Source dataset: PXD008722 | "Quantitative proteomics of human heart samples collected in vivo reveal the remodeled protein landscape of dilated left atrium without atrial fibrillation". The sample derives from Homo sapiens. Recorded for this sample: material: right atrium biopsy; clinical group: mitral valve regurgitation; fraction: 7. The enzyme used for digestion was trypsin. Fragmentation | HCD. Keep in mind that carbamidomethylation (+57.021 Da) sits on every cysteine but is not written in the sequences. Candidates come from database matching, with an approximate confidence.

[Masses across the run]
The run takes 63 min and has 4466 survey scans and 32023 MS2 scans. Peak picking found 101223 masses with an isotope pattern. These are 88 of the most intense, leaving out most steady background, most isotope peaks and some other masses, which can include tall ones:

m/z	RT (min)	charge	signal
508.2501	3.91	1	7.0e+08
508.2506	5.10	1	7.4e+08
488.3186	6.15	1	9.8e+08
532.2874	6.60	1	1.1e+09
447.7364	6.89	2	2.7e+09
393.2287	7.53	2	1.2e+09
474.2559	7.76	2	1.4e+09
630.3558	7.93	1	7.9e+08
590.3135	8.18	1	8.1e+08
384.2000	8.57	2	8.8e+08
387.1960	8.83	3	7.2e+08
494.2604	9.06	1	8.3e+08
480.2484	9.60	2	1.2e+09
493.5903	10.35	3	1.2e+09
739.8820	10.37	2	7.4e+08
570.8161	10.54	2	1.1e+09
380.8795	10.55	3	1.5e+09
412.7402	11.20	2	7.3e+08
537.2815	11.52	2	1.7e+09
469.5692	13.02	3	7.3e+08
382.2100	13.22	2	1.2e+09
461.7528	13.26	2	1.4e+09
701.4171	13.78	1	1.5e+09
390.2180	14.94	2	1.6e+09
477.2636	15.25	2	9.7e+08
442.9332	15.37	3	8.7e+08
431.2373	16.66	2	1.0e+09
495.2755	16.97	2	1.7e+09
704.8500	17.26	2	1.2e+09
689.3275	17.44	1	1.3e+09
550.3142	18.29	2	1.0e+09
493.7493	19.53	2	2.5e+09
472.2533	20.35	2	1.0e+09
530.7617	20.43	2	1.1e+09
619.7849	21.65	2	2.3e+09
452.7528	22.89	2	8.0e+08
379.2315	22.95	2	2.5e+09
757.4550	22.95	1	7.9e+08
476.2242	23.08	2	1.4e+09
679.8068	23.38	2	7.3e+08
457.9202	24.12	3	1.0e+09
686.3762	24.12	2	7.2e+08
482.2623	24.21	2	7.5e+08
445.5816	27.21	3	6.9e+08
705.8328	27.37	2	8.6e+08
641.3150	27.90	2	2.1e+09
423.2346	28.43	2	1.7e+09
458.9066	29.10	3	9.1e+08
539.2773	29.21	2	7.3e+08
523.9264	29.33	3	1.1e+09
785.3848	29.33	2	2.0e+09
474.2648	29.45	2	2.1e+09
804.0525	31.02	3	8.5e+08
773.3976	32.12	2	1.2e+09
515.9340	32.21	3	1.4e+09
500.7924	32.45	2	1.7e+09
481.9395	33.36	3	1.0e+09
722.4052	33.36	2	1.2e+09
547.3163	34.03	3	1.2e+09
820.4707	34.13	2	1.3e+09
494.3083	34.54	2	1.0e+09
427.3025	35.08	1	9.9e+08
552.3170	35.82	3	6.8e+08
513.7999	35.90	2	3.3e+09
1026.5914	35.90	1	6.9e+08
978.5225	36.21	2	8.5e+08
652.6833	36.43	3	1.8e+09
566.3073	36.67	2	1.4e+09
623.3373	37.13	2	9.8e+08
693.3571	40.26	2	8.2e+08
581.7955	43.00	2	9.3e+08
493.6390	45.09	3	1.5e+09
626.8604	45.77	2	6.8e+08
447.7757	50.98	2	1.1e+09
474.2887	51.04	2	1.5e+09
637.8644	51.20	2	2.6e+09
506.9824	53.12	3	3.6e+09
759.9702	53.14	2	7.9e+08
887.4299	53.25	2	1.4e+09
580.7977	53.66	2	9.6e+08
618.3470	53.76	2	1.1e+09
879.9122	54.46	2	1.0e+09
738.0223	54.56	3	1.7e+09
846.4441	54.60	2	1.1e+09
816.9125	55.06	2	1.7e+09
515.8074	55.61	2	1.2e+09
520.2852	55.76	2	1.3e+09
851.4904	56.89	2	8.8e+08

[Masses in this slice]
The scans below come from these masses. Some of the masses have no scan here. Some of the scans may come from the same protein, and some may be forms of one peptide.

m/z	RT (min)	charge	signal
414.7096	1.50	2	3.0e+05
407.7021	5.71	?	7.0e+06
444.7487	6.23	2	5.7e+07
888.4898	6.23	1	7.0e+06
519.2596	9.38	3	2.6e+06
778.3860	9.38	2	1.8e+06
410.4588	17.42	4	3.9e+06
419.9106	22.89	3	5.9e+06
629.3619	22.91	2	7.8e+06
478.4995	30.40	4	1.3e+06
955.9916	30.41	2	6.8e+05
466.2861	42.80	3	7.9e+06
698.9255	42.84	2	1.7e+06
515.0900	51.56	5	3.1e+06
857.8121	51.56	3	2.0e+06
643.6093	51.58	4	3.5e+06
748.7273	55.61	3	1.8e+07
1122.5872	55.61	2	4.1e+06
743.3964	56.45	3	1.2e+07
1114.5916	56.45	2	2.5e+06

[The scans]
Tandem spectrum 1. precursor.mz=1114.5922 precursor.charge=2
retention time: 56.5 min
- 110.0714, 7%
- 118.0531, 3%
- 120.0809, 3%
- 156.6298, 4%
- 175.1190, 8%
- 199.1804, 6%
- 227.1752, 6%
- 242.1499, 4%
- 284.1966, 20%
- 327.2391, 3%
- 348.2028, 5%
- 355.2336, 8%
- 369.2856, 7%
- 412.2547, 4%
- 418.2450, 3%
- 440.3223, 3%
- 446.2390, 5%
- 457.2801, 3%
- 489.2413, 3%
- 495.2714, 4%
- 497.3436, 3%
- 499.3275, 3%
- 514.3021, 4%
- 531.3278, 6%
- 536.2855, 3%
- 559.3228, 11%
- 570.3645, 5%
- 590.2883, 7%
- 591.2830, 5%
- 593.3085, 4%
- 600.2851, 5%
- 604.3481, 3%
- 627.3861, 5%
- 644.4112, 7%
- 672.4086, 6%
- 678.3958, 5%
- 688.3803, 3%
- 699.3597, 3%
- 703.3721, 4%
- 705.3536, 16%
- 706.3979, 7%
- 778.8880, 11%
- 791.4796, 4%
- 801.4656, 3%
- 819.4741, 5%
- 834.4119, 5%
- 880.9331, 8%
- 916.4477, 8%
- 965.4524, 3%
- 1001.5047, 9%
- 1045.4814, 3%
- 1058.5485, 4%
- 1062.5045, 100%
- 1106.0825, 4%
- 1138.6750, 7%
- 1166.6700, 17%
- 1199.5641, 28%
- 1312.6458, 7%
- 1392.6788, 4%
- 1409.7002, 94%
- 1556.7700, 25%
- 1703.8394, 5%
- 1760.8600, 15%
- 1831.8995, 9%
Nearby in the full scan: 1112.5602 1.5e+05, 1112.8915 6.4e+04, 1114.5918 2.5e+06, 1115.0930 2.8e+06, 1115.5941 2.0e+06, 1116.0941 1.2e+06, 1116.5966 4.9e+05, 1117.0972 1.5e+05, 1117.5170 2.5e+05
Ranked matches:
#1 LLGLAGFFPLHPMMITNAER (99%)
Peak annotations: imm(H) at 110.0714, imm(F) at 120.0809, y1 at 175.1190, a2 at 199.1804, b2 at 227.1752, int GLA at 242.1499, b3 at 284.1966, int PLH at 348.2028, int LGLA at 355.2336, y4 at 489.2413, int FPLH at 495.2714, y5 at 590.2883, y10-H2O++ at 591.2830, y10++ at 600.2851, a7 at 644.4112, b7 at 672.4086, y6 at 703.3721, y12++ at 705.3536, y13++ at 778.8880, a8 at 791.4796, b8-H2O at 801.4656, b8 at 819.4741, y7 at 834.4119, y15++ at 880.9331, y16++ at 916.4477, y8 at 965.4524, y18++ at 1001.5047, y9-NH3 at 1045.4814, y9 at 1062.5045, p-NH3++ at 1106.0825, a11 at 1138.6750, b11 at 1166.6700, y10 at 1199.5641, y11 at 1312.6458, y12-NH3 at 1392.6788, y12 at 1409.7002, y13 at 1556.7700, y14 at 1703.8394, y15 at 1760.8600, y16 at 1831.8995

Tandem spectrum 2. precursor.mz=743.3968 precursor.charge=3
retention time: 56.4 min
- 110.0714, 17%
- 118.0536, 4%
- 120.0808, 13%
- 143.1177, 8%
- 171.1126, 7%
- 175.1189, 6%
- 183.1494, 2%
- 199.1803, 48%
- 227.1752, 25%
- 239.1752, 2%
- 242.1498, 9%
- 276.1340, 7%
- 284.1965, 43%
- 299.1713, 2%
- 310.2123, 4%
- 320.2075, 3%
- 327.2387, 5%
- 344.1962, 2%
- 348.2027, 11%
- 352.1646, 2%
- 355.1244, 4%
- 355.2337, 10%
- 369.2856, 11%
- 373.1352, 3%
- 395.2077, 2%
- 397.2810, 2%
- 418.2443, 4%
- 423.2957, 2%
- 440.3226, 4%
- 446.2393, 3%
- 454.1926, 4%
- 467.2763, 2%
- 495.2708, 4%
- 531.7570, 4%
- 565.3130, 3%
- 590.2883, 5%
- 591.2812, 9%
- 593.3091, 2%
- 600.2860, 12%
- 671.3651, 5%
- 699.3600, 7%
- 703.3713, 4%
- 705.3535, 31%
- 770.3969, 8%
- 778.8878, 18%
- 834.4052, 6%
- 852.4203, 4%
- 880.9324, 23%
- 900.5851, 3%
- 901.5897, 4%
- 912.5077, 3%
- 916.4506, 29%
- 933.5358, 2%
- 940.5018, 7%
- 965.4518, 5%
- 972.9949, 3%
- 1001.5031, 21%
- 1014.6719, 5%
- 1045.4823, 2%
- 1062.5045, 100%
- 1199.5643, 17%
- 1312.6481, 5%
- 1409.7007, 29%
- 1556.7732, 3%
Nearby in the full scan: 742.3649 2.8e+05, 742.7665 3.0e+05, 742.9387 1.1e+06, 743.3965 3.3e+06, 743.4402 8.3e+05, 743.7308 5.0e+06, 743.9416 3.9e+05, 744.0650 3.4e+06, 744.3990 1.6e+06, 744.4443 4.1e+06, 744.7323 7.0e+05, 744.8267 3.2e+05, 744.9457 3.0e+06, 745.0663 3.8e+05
The same neutral mass as scan 1, in a different charge state and at about the same time. Recurring here: that scan's y11, y12, y12++, y13, y13++, y15++, y16++ and y18++.
Ranked matches:
#1 LLGLAGFFPLHPMMITNAER (99%)
Peak annotations: imm(H) at 110.0714, imm(F) at 120.0808, int LG-CO at 143.1177, int LG at 171.1126, y1 at 175.1189, a2 at 199.1803, b2 at 227.1752, int GLA at 242.1498, int AGF at 276.1340, b3 at 284.1965, int GLAG at 299.1713, int PLH at 348.2027, int GFF at 352.1646, int LGLA at 355.2337, a4 at 369.2856, b4 at 397.2810, int FPLH at 495.2708, y9++ at 531.7570, y5 at 590.2883, y10-H2O++ at 591.2812, y10++ at 600.2860, y6 at 703.3713, y12++ at 705.3535, y13++ at 778.8878, y7 at 834.4052, y14++ at 852.4203, y15++ at 880.9324, y16++ at 916.4506, y8 at 965.4518, y17++ at 972.9949, y18++ at 1001.5031, y9-NH3 at 1045.4823, y9 at 1062.5045, y10 at 1199.5643, y11 at 1312.6481, y12 at 1409.7007, y13 at 1556.7732

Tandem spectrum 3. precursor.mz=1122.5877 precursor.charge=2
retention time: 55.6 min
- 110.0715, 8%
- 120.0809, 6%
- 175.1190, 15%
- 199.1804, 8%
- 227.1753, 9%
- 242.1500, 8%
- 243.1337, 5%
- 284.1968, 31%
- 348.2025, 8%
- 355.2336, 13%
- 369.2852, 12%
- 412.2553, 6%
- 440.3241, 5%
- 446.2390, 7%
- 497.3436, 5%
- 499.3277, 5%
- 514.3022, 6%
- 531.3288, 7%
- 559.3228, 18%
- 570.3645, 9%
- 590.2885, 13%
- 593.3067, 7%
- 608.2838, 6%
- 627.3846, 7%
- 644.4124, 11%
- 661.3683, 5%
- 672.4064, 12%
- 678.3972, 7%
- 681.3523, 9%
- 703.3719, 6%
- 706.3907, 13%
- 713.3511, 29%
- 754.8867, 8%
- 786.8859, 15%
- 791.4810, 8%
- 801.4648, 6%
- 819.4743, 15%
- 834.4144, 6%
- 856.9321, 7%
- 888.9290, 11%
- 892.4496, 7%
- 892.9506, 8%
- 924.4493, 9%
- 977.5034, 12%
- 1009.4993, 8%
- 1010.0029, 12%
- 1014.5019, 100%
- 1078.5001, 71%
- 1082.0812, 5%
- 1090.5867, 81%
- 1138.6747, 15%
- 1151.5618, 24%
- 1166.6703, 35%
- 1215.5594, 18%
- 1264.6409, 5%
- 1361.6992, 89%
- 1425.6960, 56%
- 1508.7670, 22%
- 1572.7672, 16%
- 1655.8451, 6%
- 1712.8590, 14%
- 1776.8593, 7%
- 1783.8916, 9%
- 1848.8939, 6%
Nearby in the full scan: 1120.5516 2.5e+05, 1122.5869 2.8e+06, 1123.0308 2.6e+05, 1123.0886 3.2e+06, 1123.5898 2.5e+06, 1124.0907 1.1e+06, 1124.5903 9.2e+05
Against scan 1, the neutral mass is about 15.99 Da heavier. The peaks in common include that scan's b3, b7, b8, b11, y1, y5, y6 and y7. Shifted by that mass, divided by the ion's charge: scan 1's y9 to 1078.5001, y10 to 1215.5594, y10++ to 608.2838, y12 to 1425.6960, y12++ to 713.3511.
Ranked matches:
#1 LLGLAGFFPLHPM(+15.99)MITNAER (90%)
#2 LLGLAGFFPLHPMM(+15.99)ITNAER (5%)
Too few site-determining ions to place the modification firmly.
Peak annotations under the best match: imm(H) at 110.0715, imm(F) at 120.0809, y1 at 175.1190, a2 at 199.1804, b2 at 227.1753, int GLA at 242.1500, b3 at 284.1968, int PLH at 348.2025, int LGLA at 355.2336, y5 at 590.2885, y10++ at 608.2838, a7 at 644.4124, b7 at 672.4064, y12-CH4SO++ at 681.3523, y6 at 703.3719, y12++ at 713.3511, y13-CH4SO++ at 754.8867, y13++ at 786.8859, a8 at 791.4810, b8-H2O at 801.4648, b8 at 819.4743, y7 at 834.4144, y15-CH4SO++ at 856.9321, y15++ at 888.9290, y16-CH4SO++ at 892.4496, y16-CH4SO++ 13C at 892.9506, y16++ at 924.4493, y18-CH4SO++ at 977.5034, y18++ at 1009.4993, y18++ 13C at 1010.0029, y9-CH4SO at 1014.5019, y9 at 1078.5001, p-CH4SO++ at 1090.5867, a11 at 1138.6747, y10-CH4SO at 1151.5618, b11 at 1166.6703, y10 at 1215.5594, y11-CH4SO at 1264.6409, y12-CH4SO at 1361.6992, y12 at 1425.6960, y13-CH4SO at 1508.7670, y13 at 1572.7672, y14-CH4SO at 1655.8451, y15-CH4SO at 1712.8590, y15 at 1776.8593, y16-CH4SO at 1783.8916

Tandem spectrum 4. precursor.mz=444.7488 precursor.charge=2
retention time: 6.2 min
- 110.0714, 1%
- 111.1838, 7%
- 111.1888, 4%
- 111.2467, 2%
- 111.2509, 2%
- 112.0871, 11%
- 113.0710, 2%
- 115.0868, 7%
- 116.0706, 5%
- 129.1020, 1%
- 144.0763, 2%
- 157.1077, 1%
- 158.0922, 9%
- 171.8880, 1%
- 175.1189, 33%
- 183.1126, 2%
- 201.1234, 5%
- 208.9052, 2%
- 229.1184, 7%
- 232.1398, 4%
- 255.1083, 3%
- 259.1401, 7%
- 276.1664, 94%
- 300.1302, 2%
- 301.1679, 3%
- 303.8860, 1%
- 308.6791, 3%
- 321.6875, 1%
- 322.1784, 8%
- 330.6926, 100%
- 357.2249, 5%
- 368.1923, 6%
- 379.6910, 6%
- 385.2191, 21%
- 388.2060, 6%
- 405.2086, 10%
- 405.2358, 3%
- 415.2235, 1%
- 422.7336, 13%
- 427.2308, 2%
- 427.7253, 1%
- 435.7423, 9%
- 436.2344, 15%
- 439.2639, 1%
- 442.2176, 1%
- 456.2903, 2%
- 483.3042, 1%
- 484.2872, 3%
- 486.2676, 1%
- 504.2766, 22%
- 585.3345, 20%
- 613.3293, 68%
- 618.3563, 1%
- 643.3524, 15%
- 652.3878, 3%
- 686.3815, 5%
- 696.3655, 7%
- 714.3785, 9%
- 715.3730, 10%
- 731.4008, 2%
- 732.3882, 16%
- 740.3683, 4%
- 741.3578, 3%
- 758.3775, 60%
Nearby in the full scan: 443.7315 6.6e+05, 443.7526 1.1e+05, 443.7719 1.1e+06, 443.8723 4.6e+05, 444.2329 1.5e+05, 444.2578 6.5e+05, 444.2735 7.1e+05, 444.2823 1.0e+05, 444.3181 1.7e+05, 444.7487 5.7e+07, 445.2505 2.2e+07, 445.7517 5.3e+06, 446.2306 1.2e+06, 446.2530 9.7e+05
Ranked matches:
#1 IDRVETR (99%)
Peak annotations: imm(R-NH3) at 112.0871, y1-H2O at 157.1077, y1-NH3 at 158.0922, y1 at 175.1189, a2 at 201.1234, b2 at 229.1184, y2-NH3 at 259.1401, y2 at 276.1664, y5-H2O++ at 321.6875, y5-NH3++ at 322.1784, y5++ at 330.6926, a3 at 357.2249, b3-NH3 at 368.1923, y6-NH3++ at 379.6910, b3 at 385.2191, y6++ at 388.2060, y3 at 405.2086, p-H2O++ at 435.7423, p-NH3++ at 436.2344, a4 at 456.2903, b4 at 484.2872, y4-H2O at 486.2676, y4 at 504.2766, a5 at 585.3345, b5 at 613.3293, y5-NH3 at 643.3524, a6 at 686.3815, b6-H2O at 696.3655, b6 at 714.3785, y6-NH3 at 758.3775

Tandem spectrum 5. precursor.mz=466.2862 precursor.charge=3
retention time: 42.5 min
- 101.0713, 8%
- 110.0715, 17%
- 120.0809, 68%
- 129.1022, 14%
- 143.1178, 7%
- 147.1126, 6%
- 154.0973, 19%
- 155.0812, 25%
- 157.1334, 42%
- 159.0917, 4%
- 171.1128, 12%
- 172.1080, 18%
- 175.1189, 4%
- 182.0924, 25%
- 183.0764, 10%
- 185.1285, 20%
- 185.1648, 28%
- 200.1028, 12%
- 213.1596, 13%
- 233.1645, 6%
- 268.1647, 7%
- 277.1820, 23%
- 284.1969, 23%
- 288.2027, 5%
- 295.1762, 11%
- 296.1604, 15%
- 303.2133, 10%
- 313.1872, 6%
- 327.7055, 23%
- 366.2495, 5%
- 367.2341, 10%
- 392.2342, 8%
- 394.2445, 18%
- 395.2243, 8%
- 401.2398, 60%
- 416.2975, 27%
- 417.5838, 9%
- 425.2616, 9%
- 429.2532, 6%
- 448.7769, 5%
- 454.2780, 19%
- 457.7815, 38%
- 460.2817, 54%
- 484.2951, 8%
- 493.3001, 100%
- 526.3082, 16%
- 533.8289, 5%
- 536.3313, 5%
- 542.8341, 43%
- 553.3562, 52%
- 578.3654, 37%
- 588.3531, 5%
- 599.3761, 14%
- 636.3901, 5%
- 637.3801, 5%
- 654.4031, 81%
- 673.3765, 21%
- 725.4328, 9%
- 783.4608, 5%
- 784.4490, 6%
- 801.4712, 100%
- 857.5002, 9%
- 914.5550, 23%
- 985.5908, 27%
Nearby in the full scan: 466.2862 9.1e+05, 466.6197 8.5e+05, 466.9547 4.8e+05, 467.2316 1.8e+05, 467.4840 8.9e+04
Ranked matches:
#1 QALVAIFTHLRK (99%)
Peak annotations: a1 at 101.0713, imm(H) at 110.0715, imm(F) at 120.0809, y1-H2O at 129.1022, int VA-CO at 143.1178, y1 at 147.1126, int AL-CO at 157.1334, int VA at 171.1128, a2 at 172.1080, b2-H2O at 182.0924, b2-NH3 at 183.0764, int AL at 185.1285, int LV-CO at 185.1648, b2 at 200.1028, int LV at 213.1596, y4++ at 277.1820, int ALV at 284.1969, b3-H2O at 295.1762, b3-NH3 at 296.1604, y2 at 303.2133, b3 at 313.1872, y5++ at 327.7055, y6-H2O++ at 392.2342, b4-H2O at 394.2445, b4-NH3 at 395.2243, y6++ at 401.2398, y3 at 416.2975, y7-H2O++ at 448.7769, y7++ at 457.7815, p-H2O+++ at 460.2817, y8-H2O++ at 484.2951, y8++ at 493.3001, y9-H2O++ at 533.8289, y4-NH3 at 536.3313, y9++ at 542.8341, y4 at 553.3562, b6-H2O at 578.3654, y10++ at 599.3761, y5-H2O at 636.3901, y5-NH3 at 637.3801, y5 at 654.4031, b7-H2O at 725.4328, y6-H2O at 783.4608, y6-NH3 at 784.4490, y6 at 801.4712, y7 at 914.5550, y8 at 985.5908

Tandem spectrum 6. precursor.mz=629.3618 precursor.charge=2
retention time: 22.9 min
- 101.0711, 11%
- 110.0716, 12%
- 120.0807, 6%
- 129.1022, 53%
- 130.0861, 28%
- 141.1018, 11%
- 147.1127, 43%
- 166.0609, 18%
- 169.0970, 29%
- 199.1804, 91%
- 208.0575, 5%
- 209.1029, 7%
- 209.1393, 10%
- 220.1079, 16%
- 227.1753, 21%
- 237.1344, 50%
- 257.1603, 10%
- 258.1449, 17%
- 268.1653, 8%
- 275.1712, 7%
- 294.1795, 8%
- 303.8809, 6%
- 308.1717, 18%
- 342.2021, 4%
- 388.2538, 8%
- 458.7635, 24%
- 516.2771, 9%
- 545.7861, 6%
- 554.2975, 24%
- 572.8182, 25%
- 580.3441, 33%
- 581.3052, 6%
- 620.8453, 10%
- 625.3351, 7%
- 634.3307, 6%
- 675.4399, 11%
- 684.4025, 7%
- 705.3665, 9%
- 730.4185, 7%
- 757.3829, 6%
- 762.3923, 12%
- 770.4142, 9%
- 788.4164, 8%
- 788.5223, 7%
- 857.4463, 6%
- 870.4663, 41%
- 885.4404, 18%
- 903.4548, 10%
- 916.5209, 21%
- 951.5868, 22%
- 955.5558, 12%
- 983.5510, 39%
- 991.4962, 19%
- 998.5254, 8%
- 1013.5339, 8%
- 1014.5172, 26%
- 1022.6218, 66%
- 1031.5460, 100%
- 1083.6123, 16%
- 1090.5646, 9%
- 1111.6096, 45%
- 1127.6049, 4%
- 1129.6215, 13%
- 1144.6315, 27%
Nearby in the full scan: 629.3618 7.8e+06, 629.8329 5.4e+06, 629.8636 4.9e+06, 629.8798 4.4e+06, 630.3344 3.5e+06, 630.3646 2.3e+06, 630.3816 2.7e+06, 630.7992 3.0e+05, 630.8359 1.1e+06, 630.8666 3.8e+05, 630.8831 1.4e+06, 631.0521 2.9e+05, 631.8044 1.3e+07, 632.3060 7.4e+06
Ranked matches:
#1 IIDSVRGELQK (99%)
Peak annotations: imm(Q) at 101.0711, y1-H2O at 129.1022, y1-NH3 at 130.0861, y1 at 147.1127, a2 at 199.1804, b2 at 227.1753, y2-H2O at 257.1603, y2-NH3 at 258.1449, y2 at 275.1712, b3 at 342.2021, y3 at 388.2538, y8++ at 458.7635, y9++ at 516.2771, y10++ at 572.8182, p-NH3++ at 620.8453, b6 at 684.4025, y6 at 730.4185, b8 at 870.4663, y8 at 916.5209, a9 at 955.5558, b9 at 983.5510, y9-H2O at 1013.5339, y9-NH3 at 1014.5172, y9 at 1031.5460, a10 at 1083.6123, b10 at 1111.6096, y10-NH3 at 1127.6049, y10 at 1144.6315
Probable co-eluting peptide: VHAYIISSLKK/2 at m/z 629.88, with b2 at 237.1344, b3 at 308.1717, y6 at 675.4399, y7 at 788.5223, y8 at 951.5868, y9 at 1022.6218

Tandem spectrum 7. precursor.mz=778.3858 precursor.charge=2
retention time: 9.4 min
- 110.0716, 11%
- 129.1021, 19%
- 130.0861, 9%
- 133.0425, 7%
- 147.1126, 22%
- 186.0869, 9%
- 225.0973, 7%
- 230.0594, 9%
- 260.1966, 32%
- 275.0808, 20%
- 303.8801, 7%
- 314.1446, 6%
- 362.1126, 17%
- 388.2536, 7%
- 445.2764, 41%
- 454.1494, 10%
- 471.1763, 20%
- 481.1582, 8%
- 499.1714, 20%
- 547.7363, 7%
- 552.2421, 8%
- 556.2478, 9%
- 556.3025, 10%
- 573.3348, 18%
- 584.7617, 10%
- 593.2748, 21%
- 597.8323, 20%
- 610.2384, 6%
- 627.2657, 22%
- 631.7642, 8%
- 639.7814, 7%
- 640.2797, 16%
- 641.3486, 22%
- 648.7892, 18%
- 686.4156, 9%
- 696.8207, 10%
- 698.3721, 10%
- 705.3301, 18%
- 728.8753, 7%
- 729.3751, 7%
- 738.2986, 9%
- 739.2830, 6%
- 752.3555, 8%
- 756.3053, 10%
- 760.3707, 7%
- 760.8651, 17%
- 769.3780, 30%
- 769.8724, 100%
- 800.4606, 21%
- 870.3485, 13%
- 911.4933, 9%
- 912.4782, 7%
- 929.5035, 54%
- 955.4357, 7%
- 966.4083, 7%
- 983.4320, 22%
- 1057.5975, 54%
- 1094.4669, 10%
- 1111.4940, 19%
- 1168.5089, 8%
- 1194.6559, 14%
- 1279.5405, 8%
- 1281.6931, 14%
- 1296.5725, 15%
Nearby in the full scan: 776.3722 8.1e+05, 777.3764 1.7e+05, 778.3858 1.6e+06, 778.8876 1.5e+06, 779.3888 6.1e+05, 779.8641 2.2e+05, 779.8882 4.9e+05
Ranked matches:
#1 CNSHKENIQGQLK (99%)
Peak annotations: imm(H) at 110.0716, y1-H2O at 129.1021, y1-NH3 at 130.0861, a1 at 133.0425, y1 at 147.1126, int QG at 186.0869, int SH at 225.0973, y2 at 260.1966, b2 at 275.0808, int QGQ at 314.1446, b3 at 362.1126, y3 at 388.2536, y4 at 445.2764, a4 at 471.1763, b4-H2O at 481.1582, b4 at 499.1714, b9-NH3++ at 547.7363, b9++ at 556.2478, y5-NH3 at 556.3025, y5 at 573.3348, b10++ at 584.7617, y10++ at 597.8323, b5-NH3 at 610.2384, b5 at 627.2657, b11-H2O++ at 639.7814, b11-NH3++ at 640.2797, y11++ at 641.3486, b11++ at 648.7892, y6 at 686.4156, b12-NH3++ at 696.8207, y12++ at 698.3721, b12++ at 705.3301, b6-H2O at 738.2986, b6-NH3 at 739.2830, b6 at 756.3053, p-H2O++ at 769.3780, p-NH3++ at 769.8724, y7 at 800.4606, b7 at 870.3485, y8-H2O at 911.4933, y8-NH3 at 912.4782, y8 at 929.5035, a8 at 955.4357, b8-NH3 at 966.4083, b8 at 983.4320, y9 at 1057.5975, b9-NH3 at 1094.4669, b9 at 1111.4940, b10 at 1168.5089, y10 at 1194.6559, b11-NH3 at 1279.5405, y11 at 1281.6931, b11 at 1296.5725

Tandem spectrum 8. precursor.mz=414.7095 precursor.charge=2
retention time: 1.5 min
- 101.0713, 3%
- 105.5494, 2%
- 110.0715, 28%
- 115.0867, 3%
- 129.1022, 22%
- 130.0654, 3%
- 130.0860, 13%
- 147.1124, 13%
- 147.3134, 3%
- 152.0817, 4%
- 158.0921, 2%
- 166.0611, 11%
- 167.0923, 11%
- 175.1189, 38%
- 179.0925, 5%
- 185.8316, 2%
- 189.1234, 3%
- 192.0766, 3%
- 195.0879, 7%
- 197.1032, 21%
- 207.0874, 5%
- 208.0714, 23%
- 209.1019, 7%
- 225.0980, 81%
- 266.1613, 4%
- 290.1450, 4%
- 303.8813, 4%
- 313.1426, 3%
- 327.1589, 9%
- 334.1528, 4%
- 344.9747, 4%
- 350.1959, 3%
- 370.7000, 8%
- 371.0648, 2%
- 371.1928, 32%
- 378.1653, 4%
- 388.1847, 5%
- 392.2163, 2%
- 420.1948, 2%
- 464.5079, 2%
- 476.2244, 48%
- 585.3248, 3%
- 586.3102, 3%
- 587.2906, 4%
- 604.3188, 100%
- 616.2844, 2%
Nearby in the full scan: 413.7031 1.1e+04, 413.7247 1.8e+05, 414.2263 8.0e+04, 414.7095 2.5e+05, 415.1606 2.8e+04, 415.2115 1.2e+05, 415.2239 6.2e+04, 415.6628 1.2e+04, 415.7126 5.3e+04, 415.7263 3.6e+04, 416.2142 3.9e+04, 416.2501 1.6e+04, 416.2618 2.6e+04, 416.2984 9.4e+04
Ranked matches: no peptide assigned

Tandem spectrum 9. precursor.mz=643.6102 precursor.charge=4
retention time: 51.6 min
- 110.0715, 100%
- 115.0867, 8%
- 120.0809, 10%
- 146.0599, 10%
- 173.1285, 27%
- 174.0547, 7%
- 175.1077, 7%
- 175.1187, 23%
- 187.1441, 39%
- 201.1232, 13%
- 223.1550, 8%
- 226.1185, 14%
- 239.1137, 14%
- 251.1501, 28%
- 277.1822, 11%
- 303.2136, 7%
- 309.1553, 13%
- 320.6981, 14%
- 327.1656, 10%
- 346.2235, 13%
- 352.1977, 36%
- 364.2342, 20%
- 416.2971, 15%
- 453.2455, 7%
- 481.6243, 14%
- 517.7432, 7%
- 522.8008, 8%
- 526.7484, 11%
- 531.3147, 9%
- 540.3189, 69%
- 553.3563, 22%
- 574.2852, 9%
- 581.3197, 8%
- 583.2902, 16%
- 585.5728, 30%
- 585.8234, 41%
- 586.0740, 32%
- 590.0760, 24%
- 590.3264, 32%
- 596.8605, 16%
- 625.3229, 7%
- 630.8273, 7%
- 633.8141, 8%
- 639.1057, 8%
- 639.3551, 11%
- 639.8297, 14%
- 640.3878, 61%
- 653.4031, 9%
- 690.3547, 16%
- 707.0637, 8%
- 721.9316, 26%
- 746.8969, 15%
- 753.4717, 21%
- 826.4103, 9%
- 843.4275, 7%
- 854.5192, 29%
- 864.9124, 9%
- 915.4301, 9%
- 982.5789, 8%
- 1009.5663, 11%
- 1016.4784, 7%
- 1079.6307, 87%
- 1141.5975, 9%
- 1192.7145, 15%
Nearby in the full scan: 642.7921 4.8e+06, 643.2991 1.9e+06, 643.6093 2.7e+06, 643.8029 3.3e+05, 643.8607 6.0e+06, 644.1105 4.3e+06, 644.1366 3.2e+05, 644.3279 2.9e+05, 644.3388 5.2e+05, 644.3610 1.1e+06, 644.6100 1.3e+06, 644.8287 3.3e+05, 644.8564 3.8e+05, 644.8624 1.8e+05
Ranked matches:
#1 TLHTTASNW(+3.99)LHLIPQTLSHLKR (90%)
Peak annotations: imm(H) at 110.0715, int LS-CO at 173.1285, y1 at 175.1187, a2 at 187.1441, int LS at 201.1232, int LH-CO at 223.1550, int PQ at 226.1185, int HT at 239.1137, int LH at 251.1501, y4++ at 277.1822, y2 at 303.2136, int PQT-H2O at 309.1553, y5++ at 320.6981, int PQT at 327.1656, b3 at 352.1977, int LHL at 364.2342, y3 at 416.2971, b4 at 453.2455, y12+++ at 481.6243, y9-H2O++ at 531.3147, y9++ at 540.3189, y4 at 553.3563, y20++++ at 590.0760, y20++++ 13C at 590.3264, y10++ at 596.8605, b11++ at 633.8141, p-H2O++++ at 639.1057, p-NH3++++ at 639.3551, y5 at 640.3878, y11++ at 653.4031, b12++ at 690.3547, y18+++ at 707.0637, y12++ at 721.9316, b13++ at 746.8969, y6 at 753.4717, b8 at 826.4103, y7 at 854.5192, y8 at 982.5789, y17++ at 1009.5663, b9 at 1016.4784, y9 at 1079.6307, y10 at 1192.7145

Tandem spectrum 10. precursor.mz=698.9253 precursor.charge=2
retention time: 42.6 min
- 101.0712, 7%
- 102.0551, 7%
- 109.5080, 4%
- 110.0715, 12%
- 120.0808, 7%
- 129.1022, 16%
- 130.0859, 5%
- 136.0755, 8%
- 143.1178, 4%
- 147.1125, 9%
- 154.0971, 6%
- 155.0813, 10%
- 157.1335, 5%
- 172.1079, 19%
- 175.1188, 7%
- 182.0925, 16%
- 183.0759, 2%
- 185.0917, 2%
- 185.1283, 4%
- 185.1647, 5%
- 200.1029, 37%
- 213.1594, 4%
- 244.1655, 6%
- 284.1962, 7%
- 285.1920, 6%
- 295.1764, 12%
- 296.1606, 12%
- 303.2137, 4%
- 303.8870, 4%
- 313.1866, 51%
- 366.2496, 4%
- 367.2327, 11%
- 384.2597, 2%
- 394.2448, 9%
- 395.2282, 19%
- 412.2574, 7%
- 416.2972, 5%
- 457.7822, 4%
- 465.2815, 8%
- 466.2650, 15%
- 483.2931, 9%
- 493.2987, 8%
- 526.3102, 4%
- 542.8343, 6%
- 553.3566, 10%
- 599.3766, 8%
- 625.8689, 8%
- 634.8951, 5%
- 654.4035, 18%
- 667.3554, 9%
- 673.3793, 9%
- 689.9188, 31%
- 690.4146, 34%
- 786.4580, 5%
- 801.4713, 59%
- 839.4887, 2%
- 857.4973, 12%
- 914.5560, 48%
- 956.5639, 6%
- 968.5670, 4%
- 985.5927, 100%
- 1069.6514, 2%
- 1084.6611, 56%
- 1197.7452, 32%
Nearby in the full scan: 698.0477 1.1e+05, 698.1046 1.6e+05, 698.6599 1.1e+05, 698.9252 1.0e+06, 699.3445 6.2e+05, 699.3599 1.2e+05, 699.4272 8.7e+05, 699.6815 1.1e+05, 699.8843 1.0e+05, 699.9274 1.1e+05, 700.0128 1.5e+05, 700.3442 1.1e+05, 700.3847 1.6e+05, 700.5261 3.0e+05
The same neutral mass as scan 5, at another charge and at about the same time. Recurring here: scan 5's y5, y6, y7, y7++, y8, y8++, y9++ and y10++.
Ranked matches:
#1 QALVAIFTHLRK (99%)
Peak annotations: a1 at 101.0712, imm(H) at 110.0715, imm(F) at 120.0808, y1-H2O at 129.1022, y1-NH3 at 130.0859, y1 at 147.1125, int AL-CO at 157.1335, a2 at 172.1079, b2-H2O at 182.0925, b2-NH3 at 183.0759, int AL at 185.1283, int LV-CO at 185.1647, b2 at 200.1029, int LV at 213.1594, int ALV at 284.1962, a3 at 285.1920, b3-H2O at 295.1764, b3-NH3 at 296.1606, y2 at 303.2137, b3 at 313.1866, a4 at 384.2597, b4-H2O at 394.2448, b4-NH3 at 395.2282, b4 at 412.2574, y3 at 416.2972, y7++ at 457.7822, b5-H2O at 465.2815, b5-NH3 at 466.2650, b5 at 483.2931, y8++ at 493.2987, y9++ at 542.8343, y4 at 553.3566, y10++ at 599.3766, b11++ at 625.8689, y11++ at 634.8951, y5 at 654.4035, p-H2O++ at 689.9188, p-NH3++ at 690.4146, y6 at 801.4713, y7 at 914.5560, y8-NH3 at 968.5670, y8 at 985.5927, y9 at 1084.6611, y10 at 1197.7452

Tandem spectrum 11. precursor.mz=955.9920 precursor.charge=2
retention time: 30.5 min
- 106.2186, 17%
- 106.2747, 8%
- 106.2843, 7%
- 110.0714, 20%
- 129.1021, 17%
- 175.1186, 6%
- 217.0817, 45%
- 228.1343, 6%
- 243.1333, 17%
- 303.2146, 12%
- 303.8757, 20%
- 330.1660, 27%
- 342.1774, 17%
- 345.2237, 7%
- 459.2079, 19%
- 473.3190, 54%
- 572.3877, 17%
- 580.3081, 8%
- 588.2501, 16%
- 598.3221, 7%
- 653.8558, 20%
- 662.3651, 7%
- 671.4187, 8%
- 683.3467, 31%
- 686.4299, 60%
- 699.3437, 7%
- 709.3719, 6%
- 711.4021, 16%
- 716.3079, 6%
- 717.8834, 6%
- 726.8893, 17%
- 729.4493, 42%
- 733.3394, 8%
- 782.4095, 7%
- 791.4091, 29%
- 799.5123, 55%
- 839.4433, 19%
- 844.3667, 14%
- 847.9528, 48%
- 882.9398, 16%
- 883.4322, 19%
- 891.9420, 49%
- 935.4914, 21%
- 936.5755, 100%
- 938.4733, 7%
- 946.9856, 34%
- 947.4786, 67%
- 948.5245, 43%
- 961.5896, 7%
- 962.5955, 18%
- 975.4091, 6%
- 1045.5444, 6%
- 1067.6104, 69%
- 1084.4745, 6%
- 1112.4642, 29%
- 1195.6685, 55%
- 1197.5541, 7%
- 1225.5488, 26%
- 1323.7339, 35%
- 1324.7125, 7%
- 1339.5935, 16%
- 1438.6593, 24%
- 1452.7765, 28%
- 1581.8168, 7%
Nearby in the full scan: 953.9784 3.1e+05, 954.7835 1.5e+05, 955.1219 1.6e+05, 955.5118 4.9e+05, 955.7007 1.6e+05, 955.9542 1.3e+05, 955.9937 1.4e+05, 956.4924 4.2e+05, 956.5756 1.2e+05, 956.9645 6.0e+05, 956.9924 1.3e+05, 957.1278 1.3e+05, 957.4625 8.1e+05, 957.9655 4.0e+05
Ranked matches:
#1 SELEEQQMHLNVGLRK (99%)
Peak annotations: imm(H) at 110.0714, y1-H2O at 129.1021, b2 at 217.0817, int LN at 228.1343, int EL at 243.1333, y2 at 303.2146, b3 at 330.1660, b4 at 459.2079, y4 at 473.3190, y5 at 572.3877, b5 at 588.2501, y11-NH3++ at 653.8558, y11++ at 662.3651, y6 at 686.4299, b6 at 716.3079, y12-H2O++ at 717.8834, y12++ at 726.8893, y13-H2O++ at 782.4095, y13++ at 791.4091, y7 at 799.5123, y14-NH3++ at 839.4433, b7 at 844.3667, y14++ at 847.9528, b15++ at 882.9398, y8 at 936.5755, p-H2O++ at 946.9856, p-NH3++ at 947.4786, b8 at 975.4091, y9 at 1067.6104, a9 at 1084.4745, b9 at 1112.4642, y10 at 1195.6685, a10 at 1197.5541, b10 at 1225.5488, y11 at 1323.7339, b11 at 1339.5935, b12 at 1438.6593, y12 at 1452.7765, y13 at 1581.8168

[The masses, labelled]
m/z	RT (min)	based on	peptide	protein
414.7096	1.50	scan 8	unlabelled	-
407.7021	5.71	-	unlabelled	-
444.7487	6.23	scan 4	IDRVETR	DYNC1H1
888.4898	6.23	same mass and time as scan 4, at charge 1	IDRVETR	DYNC1H1
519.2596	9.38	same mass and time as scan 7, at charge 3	CNSHKENIQGQLK	FYCO1
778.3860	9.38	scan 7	CNSHKENIQGQLK	FYCO1
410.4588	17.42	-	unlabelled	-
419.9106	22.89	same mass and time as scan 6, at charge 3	IIDSVRGELQK	DYNC1H1
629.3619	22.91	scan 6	IIDSVRGELQK	DYNC1H1
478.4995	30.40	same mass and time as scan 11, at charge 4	SELEEQQMHLNVGLRK	DYNC1H1
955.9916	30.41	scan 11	SELEEQQMHLNVGLRK	DYNC1H1
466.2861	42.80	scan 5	QALVAIFTHLRK	DYNC1H1
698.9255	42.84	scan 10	QALVAIFTHLRK	DYNC1H1
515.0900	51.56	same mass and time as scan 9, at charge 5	TLHTTASNW(+3.99)LHLIPQTLSHLKR	DYNC1H1
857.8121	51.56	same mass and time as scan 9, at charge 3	TLHTTASNW(+3.99)LHLIPQTLSHLKR	DYNC1H1
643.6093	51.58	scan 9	TLHTTASNW(+3.99)LHLIPQTLSHLKR	DYNC1H1
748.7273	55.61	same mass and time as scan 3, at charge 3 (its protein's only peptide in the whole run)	LLGLAGFFPLHPM(+15.99)MITNAER (site uncertain)	MRPS16 (rests on one peptide)
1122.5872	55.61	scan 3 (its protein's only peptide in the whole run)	LLGLAGFFPLHPM(+15.99)MITNAER (site uncertain)	MRPS16 (rests on one peptide)
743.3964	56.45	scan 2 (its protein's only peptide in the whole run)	LLGLAGFFPLHPMMITNAER	MRPS16 (rests on one peptide)
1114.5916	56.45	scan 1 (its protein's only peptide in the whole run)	LLGLAGFFPLHPMMITNAER	MRPS16 (rests on one peptide)

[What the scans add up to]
- Scans 4, 5, 6, 9, 10 and 11: 5 peptides of Cytoplasmic dynein 1 heavy chain 1 (DYNC1H1, Q14204). These scans cover residues 355-366, 557-563, 2287-2297, 3192-3207 and 4379-4400 of its 4646 residues.